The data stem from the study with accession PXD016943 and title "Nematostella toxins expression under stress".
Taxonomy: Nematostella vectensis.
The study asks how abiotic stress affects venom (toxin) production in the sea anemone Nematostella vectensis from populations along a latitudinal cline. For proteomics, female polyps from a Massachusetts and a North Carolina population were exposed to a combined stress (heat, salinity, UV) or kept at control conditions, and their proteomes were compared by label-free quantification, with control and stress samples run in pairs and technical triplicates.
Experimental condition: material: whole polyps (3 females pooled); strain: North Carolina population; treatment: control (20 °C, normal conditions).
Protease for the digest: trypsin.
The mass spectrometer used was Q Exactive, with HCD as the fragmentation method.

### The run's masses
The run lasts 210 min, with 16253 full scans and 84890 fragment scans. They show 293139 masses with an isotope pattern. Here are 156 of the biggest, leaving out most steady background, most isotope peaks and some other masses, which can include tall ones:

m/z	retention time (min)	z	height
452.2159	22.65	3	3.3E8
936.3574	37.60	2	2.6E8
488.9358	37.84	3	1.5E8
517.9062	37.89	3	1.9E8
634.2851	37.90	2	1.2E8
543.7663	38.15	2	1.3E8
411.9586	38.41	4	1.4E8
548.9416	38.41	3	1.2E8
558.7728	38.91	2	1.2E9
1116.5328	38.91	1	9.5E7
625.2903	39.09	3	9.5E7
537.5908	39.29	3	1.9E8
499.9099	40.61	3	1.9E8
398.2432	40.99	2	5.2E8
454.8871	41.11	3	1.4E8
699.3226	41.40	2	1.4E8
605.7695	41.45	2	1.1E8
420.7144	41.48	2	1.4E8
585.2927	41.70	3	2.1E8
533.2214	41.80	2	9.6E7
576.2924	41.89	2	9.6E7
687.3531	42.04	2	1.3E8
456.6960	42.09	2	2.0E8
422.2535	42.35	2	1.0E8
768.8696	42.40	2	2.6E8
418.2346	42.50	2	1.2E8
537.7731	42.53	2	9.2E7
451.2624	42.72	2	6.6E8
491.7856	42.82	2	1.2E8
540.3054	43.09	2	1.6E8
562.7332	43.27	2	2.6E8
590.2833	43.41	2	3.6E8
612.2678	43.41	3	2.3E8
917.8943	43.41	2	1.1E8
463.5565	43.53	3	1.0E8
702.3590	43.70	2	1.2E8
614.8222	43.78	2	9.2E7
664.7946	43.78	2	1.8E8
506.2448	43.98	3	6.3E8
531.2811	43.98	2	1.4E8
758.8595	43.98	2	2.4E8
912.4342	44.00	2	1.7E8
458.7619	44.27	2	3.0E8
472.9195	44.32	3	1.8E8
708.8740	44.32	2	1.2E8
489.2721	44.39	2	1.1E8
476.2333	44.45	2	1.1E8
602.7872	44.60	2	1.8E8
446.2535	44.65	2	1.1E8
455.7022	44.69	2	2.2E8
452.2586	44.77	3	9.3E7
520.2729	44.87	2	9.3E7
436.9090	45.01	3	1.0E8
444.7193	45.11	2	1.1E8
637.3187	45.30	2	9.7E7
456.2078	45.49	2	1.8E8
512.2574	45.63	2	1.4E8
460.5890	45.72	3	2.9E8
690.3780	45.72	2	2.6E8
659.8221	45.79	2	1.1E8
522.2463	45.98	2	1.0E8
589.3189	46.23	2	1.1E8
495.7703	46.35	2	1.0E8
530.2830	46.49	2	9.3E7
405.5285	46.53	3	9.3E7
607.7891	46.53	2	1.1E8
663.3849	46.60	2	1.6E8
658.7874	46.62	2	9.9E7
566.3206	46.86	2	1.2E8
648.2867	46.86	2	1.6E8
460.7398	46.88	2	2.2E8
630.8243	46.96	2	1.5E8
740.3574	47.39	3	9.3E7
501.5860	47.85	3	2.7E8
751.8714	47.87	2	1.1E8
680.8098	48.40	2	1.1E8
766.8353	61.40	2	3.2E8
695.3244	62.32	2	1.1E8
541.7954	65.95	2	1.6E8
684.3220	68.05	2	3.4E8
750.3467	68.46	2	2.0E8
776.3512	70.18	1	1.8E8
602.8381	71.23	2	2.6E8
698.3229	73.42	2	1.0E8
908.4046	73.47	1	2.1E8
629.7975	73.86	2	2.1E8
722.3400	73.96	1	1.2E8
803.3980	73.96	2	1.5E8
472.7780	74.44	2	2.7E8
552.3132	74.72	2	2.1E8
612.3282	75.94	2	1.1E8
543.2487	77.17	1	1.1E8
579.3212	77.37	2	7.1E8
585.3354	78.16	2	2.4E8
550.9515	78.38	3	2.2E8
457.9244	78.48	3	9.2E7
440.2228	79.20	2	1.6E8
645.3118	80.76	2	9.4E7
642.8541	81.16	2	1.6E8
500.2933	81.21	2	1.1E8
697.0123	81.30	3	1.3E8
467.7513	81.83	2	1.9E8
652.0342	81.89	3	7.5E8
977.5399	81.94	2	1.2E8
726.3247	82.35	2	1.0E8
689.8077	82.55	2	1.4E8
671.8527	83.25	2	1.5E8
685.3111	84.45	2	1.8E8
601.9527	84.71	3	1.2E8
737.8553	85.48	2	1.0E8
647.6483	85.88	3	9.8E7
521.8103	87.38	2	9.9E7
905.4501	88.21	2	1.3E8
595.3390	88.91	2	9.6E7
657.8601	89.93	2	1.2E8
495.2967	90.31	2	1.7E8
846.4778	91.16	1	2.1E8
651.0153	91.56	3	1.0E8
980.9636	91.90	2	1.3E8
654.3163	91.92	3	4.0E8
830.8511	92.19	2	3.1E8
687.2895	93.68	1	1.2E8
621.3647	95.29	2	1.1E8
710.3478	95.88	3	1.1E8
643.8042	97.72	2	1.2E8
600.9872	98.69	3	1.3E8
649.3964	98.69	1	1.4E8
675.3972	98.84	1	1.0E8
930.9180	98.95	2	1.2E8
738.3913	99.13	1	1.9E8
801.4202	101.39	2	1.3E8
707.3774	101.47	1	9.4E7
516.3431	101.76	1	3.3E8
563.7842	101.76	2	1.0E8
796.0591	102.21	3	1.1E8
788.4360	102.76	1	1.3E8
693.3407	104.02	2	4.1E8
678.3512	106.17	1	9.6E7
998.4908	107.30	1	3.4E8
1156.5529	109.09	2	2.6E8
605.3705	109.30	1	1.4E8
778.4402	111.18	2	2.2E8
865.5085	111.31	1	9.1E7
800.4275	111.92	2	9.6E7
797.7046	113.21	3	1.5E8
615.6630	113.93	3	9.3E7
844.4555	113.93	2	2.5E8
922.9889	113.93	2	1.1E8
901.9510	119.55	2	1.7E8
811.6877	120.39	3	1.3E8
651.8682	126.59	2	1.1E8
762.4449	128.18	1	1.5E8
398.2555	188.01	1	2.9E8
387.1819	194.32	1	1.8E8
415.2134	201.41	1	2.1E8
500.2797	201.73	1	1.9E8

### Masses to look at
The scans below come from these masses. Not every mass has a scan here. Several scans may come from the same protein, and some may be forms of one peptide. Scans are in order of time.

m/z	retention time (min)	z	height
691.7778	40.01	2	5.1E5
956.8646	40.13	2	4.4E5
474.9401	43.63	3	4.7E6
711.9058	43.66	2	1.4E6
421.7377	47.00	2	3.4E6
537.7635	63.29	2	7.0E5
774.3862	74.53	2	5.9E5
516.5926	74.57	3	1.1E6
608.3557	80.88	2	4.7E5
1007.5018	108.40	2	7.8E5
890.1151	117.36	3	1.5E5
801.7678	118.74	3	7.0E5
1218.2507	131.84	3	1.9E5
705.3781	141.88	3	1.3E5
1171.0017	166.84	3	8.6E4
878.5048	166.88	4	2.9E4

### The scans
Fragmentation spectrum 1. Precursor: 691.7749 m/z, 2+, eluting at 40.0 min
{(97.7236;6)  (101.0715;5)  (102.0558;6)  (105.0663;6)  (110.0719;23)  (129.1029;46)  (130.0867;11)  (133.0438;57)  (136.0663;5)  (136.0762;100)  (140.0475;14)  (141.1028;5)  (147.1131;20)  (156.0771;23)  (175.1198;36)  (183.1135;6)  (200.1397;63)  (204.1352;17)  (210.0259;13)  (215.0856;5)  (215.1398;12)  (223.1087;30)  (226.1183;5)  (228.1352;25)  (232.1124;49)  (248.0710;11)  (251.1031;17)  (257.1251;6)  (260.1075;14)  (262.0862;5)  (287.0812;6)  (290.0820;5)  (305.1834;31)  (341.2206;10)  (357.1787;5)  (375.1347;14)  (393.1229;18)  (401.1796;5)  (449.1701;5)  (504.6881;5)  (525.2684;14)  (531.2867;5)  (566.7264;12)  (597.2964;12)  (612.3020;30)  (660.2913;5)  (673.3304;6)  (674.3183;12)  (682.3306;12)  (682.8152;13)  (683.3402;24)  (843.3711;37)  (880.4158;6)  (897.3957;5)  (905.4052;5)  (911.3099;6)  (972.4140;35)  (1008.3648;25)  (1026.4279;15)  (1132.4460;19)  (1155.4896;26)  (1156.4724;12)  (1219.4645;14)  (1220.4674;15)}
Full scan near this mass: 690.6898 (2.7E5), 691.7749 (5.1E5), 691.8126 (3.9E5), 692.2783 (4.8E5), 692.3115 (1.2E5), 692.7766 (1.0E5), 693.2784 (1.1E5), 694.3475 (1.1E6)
Assignment: YSC(cam)EC(cam)ASGYTGK (99%)
Source protein: EGF-like domain-containing protein (NEMVEDRAFT_v1g87929, A7RNQ6)
Ion assignments:
102.0558 Imm-E
129.1029 y1-H2O
130.0867 y1-NH3
133.0438 Imm-C(cam)
136.0762 Imm-Y
147.1131 y1
204.1352 y2
223.1087 a2
251.1031 b2
305.1834 y3
393.1229 b3-H2O
525.2684 y5
566.7264 y10 2+
612.3020 y6
683.3402 y7
843.3711 y8
972.4140 y9
1132.4460 y10

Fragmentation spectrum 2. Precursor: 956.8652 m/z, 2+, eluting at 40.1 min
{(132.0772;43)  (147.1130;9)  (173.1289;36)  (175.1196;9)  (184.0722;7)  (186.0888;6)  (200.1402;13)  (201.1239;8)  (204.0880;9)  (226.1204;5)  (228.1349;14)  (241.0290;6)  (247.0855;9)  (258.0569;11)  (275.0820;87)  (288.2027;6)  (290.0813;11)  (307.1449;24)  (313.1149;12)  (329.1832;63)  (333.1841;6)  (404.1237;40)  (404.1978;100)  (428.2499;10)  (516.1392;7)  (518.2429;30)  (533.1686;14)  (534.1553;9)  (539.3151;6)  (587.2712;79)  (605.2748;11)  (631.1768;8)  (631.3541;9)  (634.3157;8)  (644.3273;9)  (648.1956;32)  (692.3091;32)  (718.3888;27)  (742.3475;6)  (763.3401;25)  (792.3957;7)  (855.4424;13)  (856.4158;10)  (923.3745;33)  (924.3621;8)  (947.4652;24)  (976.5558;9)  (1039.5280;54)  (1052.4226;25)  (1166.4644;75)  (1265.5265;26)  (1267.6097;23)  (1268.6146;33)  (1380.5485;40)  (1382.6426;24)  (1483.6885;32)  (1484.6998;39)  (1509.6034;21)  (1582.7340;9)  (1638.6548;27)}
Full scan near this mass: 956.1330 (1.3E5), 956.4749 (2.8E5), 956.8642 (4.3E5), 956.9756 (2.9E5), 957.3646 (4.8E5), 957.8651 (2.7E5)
Assignment: NC(cam)EEDVNEC(cam)ASSNPC(cam)K (99%)
Source protein: EGF-like domain-containing protein (NEMVEDRAFT_v1g87929, A7RNQ6)
Ion assignments:
147.1130 y1
247.0855 a2
258.0569 b2-NH3
275.0820 b2
290.0813 int C(cam)E
307.1449 y2
404.1237 b3
404.1978 y3
516.1392 b4-NH3
518.2429 y4
533.1686 b4
534.1553 int C(cam)EED
587.2712 y5-H2O
605.2748 y5
631.1768 b5-NH3
648.1956 b5
692.3091 y6
763.3401 y7
923.3745 y8
1052.4226 y9
1166.4644 y10
1265.5265 y11
1380.5485 y12
1509.6034 y13
1638.6548 y14

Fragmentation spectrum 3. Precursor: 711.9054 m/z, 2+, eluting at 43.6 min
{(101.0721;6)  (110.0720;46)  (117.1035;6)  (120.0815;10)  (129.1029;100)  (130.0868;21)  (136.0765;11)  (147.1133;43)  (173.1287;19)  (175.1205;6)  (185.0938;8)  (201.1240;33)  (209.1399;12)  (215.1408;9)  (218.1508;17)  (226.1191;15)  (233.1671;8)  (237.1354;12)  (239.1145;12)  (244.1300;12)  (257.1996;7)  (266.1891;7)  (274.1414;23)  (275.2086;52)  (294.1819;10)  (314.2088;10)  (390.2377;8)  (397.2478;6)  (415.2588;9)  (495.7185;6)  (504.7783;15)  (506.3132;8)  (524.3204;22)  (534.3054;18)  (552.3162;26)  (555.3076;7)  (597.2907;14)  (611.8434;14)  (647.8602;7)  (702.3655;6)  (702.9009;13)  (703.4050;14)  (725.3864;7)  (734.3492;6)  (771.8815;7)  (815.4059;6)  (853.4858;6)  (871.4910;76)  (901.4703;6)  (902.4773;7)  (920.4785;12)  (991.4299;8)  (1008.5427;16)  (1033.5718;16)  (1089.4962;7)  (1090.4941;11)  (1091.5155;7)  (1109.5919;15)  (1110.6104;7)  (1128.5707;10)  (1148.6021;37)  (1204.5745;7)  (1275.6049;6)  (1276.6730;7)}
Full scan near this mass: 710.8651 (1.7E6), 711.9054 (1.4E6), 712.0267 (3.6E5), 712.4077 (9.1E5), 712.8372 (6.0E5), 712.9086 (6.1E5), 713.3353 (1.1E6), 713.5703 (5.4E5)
Assignment: SLLTHPEAAIDKK (99%)
Source protein: NADH dehydrogenase [ubiquinone] 1 alpha subcomplex subunit 4 (NEMVEDRAFT_v1g197216, A7RHJ0)
Ion assignments:
110.0720 Imm-H
129.1029 y1-H2O
130.0868 y1-NH3
147.1133 y1
173.1287 a2
201.1240 b2
215.1408 int LT
239.1145 int TH
244.1300 int DK
257.1996 y2-H2O
275.2086 y2
314.2088 b3
390.2377 y3
397.2478 b4-H2O
415.2588 b4
504.7783 y9 2+
524.3204 a5
534.3054 b5-H2O
552.3162 b5
555.3076 y10 2+
597.2907 int PEAAID
611.8434 y11 2+
702.9009 p-H2O 2+
703.4050 p-H2O 2+ M+1
853.4858 y8-H2O
871.4910 y8
902.4773 b9-H2O
920.4785 b9
1008.5427 y9
1033.5718 b10
1109.5919 y10
1148.6021 b11
1276.6730 b12

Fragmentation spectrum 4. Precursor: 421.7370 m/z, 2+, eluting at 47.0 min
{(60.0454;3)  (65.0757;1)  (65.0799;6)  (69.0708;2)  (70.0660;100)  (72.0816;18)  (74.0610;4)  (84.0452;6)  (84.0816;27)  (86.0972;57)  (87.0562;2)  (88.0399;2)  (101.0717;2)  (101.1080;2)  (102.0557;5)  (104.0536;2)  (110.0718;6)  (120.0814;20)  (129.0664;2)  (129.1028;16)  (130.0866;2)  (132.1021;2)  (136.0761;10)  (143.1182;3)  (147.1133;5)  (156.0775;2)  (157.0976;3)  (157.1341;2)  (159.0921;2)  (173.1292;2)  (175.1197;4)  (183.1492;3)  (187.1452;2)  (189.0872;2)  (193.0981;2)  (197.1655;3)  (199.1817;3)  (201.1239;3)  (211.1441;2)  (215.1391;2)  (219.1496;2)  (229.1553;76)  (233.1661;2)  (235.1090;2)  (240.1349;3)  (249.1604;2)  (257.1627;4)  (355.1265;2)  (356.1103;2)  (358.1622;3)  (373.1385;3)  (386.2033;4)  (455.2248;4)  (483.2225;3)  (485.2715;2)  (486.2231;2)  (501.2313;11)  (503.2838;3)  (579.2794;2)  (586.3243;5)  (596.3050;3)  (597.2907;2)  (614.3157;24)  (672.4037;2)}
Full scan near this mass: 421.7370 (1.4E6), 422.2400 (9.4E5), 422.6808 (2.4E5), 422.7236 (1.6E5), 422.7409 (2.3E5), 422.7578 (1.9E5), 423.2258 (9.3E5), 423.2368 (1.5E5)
Assignment: QKIDELP (35%)
Source protein: Phosphodiesterase (NEMVEDRAFT_v1g183341, A7RY89), if the peptide is right
Ion assignments:
70.0660 Imm-P
84.0452 Imm-E-H2O
84.0816 Imm-K-NH3
86.0972 Imm-L/I
88.0399 Imm-D
101.0717 a1
101.1080 Imm-K
102.0557 Imm-E
211.1441 y2-H2O
229.1553 y2
240.1349 b2-NH3
257.1627 b2
358.1622 int IDE
485.2715 b4
596.3050 b5-H2O
597.2907 b5-NH3
614.3157 b5

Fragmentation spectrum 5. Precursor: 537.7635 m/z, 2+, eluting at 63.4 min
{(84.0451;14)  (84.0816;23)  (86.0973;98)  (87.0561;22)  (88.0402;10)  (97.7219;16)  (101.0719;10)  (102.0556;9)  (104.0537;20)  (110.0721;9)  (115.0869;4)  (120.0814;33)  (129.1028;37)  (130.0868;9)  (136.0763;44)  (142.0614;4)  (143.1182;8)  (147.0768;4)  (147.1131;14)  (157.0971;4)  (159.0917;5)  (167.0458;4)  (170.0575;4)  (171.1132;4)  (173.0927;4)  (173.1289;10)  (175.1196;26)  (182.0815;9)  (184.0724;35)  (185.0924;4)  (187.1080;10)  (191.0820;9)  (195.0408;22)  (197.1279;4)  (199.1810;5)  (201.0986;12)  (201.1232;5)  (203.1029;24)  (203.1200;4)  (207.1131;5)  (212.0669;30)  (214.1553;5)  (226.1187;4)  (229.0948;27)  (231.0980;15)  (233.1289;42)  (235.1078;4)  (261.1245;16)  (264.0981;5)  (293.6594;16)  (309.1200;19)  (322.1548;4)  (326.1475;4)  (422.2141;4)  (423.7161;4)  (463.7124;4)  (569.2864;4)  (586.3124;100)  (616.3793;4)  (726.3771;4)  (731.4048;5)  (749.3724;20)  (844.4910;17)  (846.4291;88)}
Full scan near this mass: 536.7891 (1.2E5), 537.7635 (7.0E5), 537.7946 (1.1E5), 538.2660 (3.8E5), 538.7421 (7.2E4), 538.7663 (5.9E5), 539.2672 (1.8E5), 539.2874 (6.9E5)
Assignment: NNPYPWQR (98%)
Source protein: NADH dehydrogenase [ubiquinone] 1 alpha subcomplex subunit 4 (NEMVEDRAFT_v1g197216, A7RHJ0)
Ion assignments:
84.0451 Imm-Q-NH3
87.0561 a1
101.0719 Imm-Q
136.0763 Imm-Y
159.0917 Imm-W
175.1196 y1
201.0986 a2
212.0669 b2-NH3
229.0948 b2
233.1289 int PY-CO
261.1245 int PY
293.6594 y4 2+
309.1200 b3-NH3
326.1475 b3
423.7161 y6 2+
569.2864 y4-NH3
586.3124 y4
749.3724 y5
846.4291 y6

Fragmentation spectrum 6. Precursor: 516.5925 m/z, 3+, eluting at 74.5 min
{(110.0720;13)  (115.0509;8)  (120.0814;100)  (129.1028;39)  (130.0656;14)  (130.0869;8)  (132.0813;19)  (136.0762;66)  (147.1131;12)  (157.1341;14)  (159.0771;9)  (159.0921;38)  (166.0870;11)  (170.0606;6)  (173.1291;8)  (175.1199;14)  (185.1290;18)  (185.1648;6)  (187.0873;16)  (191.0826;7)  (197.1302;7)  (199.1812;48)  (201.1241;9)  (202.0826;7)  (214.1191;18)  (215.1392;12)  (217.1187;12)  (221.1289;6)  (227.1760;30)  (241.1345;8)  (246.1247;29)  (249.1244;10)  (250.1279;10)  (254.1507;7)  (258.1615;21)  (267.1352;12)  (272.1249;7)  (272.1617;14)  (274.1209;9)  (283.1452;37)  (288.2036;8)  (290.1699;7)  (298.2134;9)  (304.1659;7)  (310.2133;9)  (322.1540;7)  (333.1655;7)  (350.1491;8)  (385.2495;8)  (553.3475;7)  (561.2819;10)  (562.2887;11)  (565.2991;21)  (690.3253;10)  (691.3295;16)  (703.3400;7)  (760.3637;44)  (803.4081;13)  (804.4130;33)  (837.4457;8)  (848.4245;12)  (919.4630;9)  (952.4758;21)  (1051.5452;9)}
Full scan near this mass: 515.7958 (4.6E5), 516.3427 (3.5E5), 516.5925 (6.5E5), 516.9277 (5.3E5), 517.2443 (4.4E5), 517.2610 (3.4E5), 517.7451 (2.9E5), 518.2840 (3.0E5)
Assignment: FYWVDGSKPGYTK (90%)
Source protein: C-type lectin domain-containing protein (NEMVEDRAFT_v1g102786, A7S362)
Ion assignments:
120.0814 Imm-F
129.1028 y1-H2O
130.0869 y1-NH3
136.0762 Imm-Y
147.1131 y1
159.0921 Imm-W
272.1249 int VDG
283.1452 a2
565.2991 y5
837.4457 y8
952.4758 y9
1051.5452 y10

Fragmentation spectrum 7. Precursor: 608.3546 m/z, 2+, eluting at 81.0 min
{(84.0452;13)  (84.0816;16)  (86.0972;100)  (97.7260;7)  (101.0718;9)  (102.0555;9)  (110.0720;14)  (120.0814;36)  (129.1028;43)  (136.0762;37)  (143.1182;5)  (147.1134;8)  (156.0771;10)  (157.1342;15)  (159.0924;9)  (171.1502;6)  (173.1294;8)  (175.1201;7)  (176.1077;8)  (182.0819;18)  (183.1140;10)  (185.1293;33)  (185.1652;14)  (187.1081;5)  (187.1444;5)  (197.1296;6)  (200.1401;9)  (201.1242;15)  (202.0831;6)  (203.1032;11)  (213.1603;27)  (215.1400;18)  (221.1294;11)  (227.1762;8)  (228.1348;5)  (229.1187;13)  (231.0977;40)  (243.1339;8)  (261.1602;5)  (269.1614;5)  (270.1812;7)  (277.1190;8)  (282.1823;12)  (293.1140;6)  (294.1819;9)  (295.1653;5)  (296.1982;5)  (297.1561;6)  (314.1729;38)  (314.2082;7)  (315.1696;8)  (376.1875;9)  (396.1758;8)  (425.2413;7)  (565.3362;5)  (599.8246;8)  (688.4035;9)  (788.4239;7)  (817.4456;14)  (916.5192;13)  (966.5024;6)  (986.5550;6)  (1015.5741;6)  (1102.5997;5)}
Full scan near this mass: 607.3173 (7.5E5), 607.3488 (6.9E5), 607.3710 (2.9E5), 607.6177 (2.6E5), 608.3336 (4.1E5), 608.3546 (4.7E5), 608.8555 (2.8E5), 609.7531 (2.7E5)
Assignment: ISVVESGIGNLK (99%)
Source protein: Leucine-rich repeat protein soc-2 homolog (v1g189306, A7SFP1)
Ion assignments:
84.0452 Imm-E-H2O
84.0816 Imm-K-NH3
86.0972 Imm-L/I
102.0555 Imm-E
129.1028 y1-H2O
147.1134 y1
173.1294 a2
183.1140 b2-H2O
201.1242 b2
228.1348 int GIG
282.1823 b3-H2O
315.1696 int SGIG
688.4035 y7
817.4456 y8
916.5192 y9
1015.5741 y10
1102.5997 y11

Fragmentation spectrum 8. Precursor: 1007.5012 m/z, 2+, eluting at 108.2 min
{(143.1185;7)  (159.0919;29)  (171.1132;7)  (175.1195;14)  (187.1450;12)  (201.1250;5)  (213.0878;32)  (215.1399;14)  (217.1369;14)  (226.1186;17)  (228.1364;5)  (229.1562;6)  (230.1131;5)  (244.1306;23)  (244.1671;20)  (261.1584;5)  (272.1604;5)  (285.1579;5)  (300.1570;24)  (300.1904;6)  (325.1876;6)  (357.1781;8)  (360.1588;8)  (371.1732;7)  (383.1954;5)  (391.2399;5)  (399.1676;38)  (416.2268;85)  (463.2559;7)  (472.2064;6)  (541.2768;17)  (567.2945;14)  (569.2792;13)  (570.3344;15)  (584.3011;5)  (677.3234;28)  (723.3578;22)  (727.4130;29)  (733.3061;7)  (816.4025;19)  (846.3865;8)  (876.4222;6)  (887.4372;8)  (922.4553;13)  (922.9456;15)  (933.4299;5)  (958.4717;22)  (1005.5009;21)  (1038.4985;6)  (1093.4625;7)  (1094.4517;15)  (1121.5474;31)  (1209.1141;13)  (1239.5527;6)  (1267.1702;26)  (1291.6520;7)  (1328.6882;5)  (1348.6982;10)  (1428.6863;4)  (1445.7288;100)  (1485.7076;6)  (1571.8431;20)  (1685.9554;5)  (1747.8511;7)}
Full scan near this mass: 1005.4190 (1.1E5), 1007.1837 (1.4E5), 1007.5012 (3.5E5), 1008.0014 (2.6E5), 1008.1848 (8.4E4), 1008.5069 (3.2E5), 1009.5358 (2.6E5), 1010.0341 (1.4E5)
Assignment: VAPDWPGGIYAC(cam)PTIPGSR (99%)
Source protein: sphinganine-1-phosphate aldolase (NEMVEDRAFT_v1g159899, A7RKY4)
Ion assignments:
143.1185 a2
159.0919 Imm-W
171.1132 b2
175.1195 y1
187.1450 int TI-CO
213.0878 int PD
215.1399 int TI
228.1364 int GGI
325.1876 int PGGI
383.1954 b4
399.1676 int PDW
416.2268 y4
541.2768 a5
569.2792 b5
723.3578 b7
727.4130 y7
816.4025 y15 2+
887.4372 y8
922.4553 y17 2+
958.4717 y9
1038.4985 b10-H2O
1121.5474 y10
1291.6520 y12
1428.6863 y14-NH3
1445.7288 y14
1485.7076 b14

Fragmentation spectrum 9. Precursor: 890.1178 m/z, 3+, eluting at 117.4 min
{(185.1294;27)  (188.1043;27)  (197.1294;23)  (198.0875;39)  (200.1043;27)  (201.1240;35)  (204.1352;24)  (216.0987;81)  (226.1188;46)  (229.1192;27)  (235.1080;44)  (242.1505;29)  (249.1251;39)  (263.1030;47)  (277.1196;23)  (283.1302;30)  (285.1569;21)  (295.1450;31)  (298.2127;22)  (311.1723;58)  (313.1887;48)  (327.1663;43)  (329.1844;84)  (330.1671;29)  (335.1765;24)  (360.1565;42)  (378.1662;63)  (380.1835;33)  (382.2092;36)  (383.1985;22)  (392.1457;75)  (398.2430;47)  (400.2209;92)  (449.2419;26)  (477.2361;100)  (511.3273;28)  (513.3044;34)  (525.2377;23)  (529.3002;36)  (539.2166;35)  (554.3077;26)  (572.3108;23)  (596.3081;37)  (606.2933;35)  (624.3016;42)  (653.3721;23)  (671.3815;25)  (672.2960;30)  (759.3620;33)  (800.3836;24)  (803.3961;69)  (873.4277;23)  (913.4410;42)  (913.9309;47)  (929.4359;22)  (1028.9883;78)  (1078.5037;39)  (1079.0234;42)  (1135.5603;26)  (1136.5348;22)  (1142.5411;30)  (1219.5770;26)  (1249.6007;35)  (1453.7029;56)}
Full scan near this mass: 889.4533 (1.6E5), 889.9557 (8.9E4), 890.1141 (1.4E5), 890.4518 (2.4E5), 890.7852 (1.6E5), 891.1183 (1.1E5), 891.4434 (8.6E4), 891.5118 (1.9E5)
Assignment: NTIALVGSSPQFPHGMIDPIEEMGK (90%)
Source protein: sphinganine-1-phosphate aldolase (NEMVEDRAFT_v1g159899, A7RKY4)
Ion assignments:
188.1043 a2
198.0875 b2-H2O
204.1352 y2
216.0987 b2
298.2127 int IAL
311.1723 b3-H2O
329.1844 b3
335.1765 y3
382.2092 b4-H2O
383.1985 b4-NH3
400.2209 b4
513.3044 b5
803.3961 y7
913.4410 y16 2+
1028.9883 y19 2+
1078.5037 y20 2+
1219.5770 y11
1453.7029 y13

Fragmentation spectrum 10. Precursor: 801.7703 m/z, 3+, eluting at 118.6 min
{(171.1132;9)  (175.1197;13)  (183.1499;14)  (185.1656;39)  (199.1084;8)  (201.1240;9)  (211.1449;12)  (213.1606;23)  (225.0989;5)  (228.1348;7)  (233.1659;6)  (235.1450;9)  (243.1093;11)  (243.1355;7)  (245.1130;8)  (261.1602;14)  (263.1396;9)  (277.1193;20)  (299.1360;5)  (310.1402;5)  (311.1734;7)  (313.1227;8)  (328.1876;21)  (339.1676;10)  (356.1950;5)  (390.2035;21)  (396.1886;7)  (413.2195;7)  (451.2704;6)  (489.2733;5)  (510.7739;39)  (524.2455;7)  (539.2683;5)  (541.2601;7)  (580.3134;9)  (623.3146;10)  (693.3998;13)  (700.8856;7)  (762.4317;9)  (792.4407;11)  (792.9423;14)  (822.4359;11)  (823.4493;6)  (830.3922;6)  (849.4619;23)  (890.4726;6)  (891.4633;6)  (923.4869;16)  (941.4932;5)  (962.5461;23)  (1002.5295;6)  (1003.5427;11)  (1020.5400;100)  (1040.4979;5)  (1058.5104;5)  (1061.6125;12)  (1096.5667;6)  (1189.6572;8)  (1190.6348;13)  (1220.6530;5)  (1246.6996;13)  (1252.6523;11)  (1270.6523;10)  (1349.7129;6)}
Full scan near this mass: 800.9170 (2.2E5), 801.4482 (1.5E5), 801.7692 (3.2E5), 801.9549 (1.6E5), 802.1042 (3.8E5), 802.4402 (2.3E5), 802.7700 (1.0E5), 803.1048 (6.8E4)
Assignment: VLDIEENKLESIPTEIEYLR (90%)
Source protein: Leucine-rich repeat protein soc-2 homolog (v1g189306, A7SFP1)
Ion assignments:
171.1132 int PT-CO
175.1197 y1
183.1499 int IP-CO
185.1656 a2
199.1084 int PT
201.1240 int SI
211.1449 int IP
213.1606 b2
243.1355 int IE
328.1876 b3
451.2704 y3
510.7739 y8 2+
580.3134 y4
693.3998 y5
822.4359 y6
923.4869 y7
941.4932 b8
1002.5295 y8-H2O
1020.5400 y8
1220.6530 y10
1252.6523 b11-H2O
1270.6523 b11
1349.7129 y11

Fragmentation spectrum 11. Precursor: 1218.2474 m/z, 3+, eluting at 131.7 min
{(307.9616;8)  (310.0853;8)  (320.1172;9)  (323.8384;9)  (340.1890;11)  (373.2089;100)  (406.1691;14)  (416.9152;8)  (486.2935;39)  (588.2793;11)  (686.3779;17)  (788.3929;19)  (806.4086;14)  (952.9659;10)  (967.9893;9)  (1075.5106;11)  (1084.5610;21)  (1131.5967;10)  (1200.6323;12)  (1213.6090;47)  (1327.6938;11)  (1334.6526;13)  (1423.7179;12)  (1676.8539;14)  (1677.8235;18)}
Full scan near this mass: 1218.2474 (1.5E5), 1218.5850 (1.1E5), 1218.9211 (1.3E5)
Assignment: YNQLSSLPDSLAN(deam)C(cam)SGIDEFNIEGNNIAELPEK (25%) or YNQLSSLPDSLANC(cam)SGIDEFNIEGNNIAELPEK via the M+1 peak (15%) or YNQLSSLPDSLANC(cam)SGIDEFN(deam)IEGNNIAELPEK (15%)
Source protein: Leucine-rich repeat protein soc-2 homolog (v1g189306, A7SFP1), if the peptide is right
Ion assignments, taking the likeliest candidate:
340.1890 int ELP
373.2089 y3
406.1691 b3
486.2935 y4
588.2793 b5-H2O
686.3779 y6
788.3929 b7-H2O
806.4086 b7
1084.5610 y10
1213.6090 y11
1423.7179 y13-NH3

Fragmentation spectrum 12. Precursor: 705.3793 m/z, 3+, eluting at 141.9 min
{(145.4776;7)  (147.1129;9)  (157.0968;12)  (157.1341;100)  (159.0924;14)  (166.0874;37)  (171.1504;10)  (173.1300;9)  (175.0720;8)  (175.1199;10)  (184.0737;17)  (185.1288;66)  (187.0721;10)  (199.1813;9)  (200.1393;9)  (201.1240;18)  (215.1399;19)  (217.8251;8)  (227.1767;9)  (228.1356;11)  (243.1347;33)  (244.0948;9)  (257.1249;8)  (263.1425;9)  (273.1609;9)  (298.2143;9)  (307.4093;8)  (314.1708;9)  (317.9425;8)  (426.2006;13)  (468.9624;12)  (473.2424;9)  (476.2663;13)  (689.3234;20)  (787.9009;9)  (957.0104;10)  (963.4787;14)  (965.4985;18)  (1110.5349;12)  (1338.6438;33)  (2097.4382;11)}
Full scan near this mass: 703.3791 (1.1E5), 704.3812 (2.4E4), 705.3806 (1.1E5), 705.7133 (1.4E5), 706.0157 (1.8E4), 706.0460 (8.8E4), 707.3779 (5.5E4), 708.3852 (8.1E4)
Assignment: ALLELVHDIFEEQTSLEK (90%)
Source protein: Phosphodiesterase (NEMVEDRAFT_v1g183341, A7RY89)
Ion assignments:
147.1129 y1
157.1341 a2
173.1300 int SL-CO
185.1288 b2
199.1813 int LL-CO
201.1240 int SL
215.1399 int LE-CO
227.1767 int LL
243.1347 int LE
298.2143 b3
476.2663 y4
787.9009 y13 2+
963.4787 y8
965.4985 y16 2+
1110.5349 y9
1338.6438 y11

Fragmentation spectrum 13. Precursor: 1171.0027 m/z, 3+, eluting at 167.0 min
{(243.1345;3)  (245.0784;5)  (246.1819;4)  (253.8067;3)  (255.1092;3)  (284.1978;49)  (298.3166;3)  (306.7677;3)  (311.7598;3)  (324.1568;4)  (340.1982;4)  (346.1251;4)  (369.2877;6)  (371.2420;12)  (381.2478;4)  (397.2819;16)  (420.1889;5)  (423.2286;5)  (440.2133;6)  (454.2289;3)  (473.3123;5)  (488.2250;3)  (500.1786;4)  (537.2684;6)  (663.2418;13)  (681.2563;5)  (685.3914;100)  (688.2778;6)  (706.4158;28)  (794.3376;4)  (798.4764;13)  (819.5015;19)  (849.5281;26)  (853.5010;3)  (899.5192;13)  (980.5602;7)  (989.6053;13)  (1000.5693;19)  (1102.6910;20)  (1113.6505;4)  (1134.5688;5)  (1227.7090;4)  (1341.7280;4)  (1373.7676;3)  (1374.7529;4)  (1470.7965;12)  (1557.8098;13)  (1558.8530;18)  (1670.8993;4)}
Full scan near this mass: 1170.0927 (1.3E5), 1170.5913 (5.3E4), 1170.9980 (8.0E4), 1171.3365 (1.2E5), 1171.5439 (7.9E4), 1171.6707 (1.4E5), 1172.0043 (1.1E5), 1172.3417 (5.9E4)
Assignment: IAVLPPEVGLLPNLETLALSENNLTTLPDNLVK (99%)
Source protein: Leucine-rich repeat protein soc-2 homolog (v1g189306, A7SFP1)
Ion assignments:
243.1345 int LE
246.1819 y2
284.1978 b3
324.1568 int PPE
369.2877 a4
381.2478 int AVLP
397.2819 b4
440.2133 int LPDN
454.2289 int PNLE
473.3123 y4
685.3914 y6
798.4764 y7
819.5015 b8
899.5192 y8
989.6053 b10
1000.5693 y9
1102.6910 b11
1113.6505 y10
1227.7090 y11
1341.7280 y12
1470.7965 y13
1557.8098 y14
1670.8993 y15

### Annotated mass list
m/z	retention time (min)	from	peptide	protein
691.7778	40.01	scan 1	YSC(cam)EC(cam)ASGYTGK	EGF-like domain-containing protein (A7RNQ6)
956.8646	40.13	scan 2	NC(cam)EEDVNEC(cam)ASSNPC(cam)K	EGF-like domain-containing protein (A7RNQ6)
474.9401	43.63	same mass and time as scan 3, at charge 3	SLLTHPEAAIDKK	NADH dehydrogenase [ubiquinone] 1 alpha subcomplex subunit 4 (A7RHJ0)
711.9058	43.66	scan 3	SLLTHPEAAIDKK	NADH dehydrogenase [ubiquinone] 1 alpha subcomplex subunit 4 (A7RHJ0)
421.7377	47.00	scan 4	QKIDELP (only a guess)	Phosphodiesterase (A7RY89), if the peptide is right
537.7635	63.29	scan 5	NNPYPWQR	NADH dehydrogenase [ubiquinone] 1 alpha subcomplex subunit 4 (A7RHJ0)
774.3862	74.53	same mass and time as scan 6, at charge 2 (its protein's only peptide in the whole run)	FYWVDGSKPGYTK	C-type lectin domain-containing protein (A7S362) (rests on one peptide)
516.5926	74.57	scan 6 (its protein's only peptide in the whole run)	FYWVDGSKPGYTK	C-type lectin domain-containing protein (A7S362) (rests on one peptide)
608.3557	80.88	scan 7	ISVVESGIGNLK	v1g189306
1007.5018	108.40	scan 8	VAPDWPGGIYAC(cam)PTIPGSR	sphinganine-1-phosphate aldolase (A7RKY4)
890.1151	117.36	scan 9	NTIALVGSSPQFPHGMIDPIEEMGK	sphinganine-1-phosphate aldolase (A7RKY4)
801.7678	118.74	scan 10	VLDIEENKLESIPTEIEYLR	v1g189306
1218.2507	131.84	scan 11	YNQLSSLPDSLAN(deam)C(cam)SGIDEFNIEGNNIAELPEK (only a guess)	v1g189306, if the peptide is right
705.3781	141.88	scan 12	ALLELVHDIFEEQTSLEK	Phosphodiesterase (A7RY89)
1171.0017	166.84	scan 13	IAVLPPEVGLLPNLETLALSENNLTTLPDNLVK	v1g189306
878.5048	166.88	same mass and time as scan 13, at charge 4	IAVLPPEVGLLPNLETLALSENNLTTLPDNLVK	v1g189306

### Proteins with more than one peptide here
- Scans 1 and 2: 2 peptides of EGF-like domain-containing protein (NEMVEDRAFT_v1g87929, A7RNQ6). These scans cover residues 150-165 and 294-305 of its 385 residues.
- Scans 3 and 5: 2 peptides of NADH dehydrogenase [ubiquinone] 1 alpha subcomplex subunit 4 (NEMVEDRAFT_v1g197216, A7RHJ0). These scans cover residues 33-53 of its 82 residues.
- Scans 7, 10 and 13: 3 peptides of Leucine-rich repeat protein soc-2 homolog (v1g189306, A7SFP1). These scans cover residues 121-153, 190-201 and 438-457 of its 577 residues. Scan 11 may belong here too.
- Scans 8 and 9: 2 peptides of sphinganine-1-phosphate aldolase (NEMVEDRAFT_v1g159899, A7RKY4). These scans cover residues 301-325 and 399-417 of its 584 residues.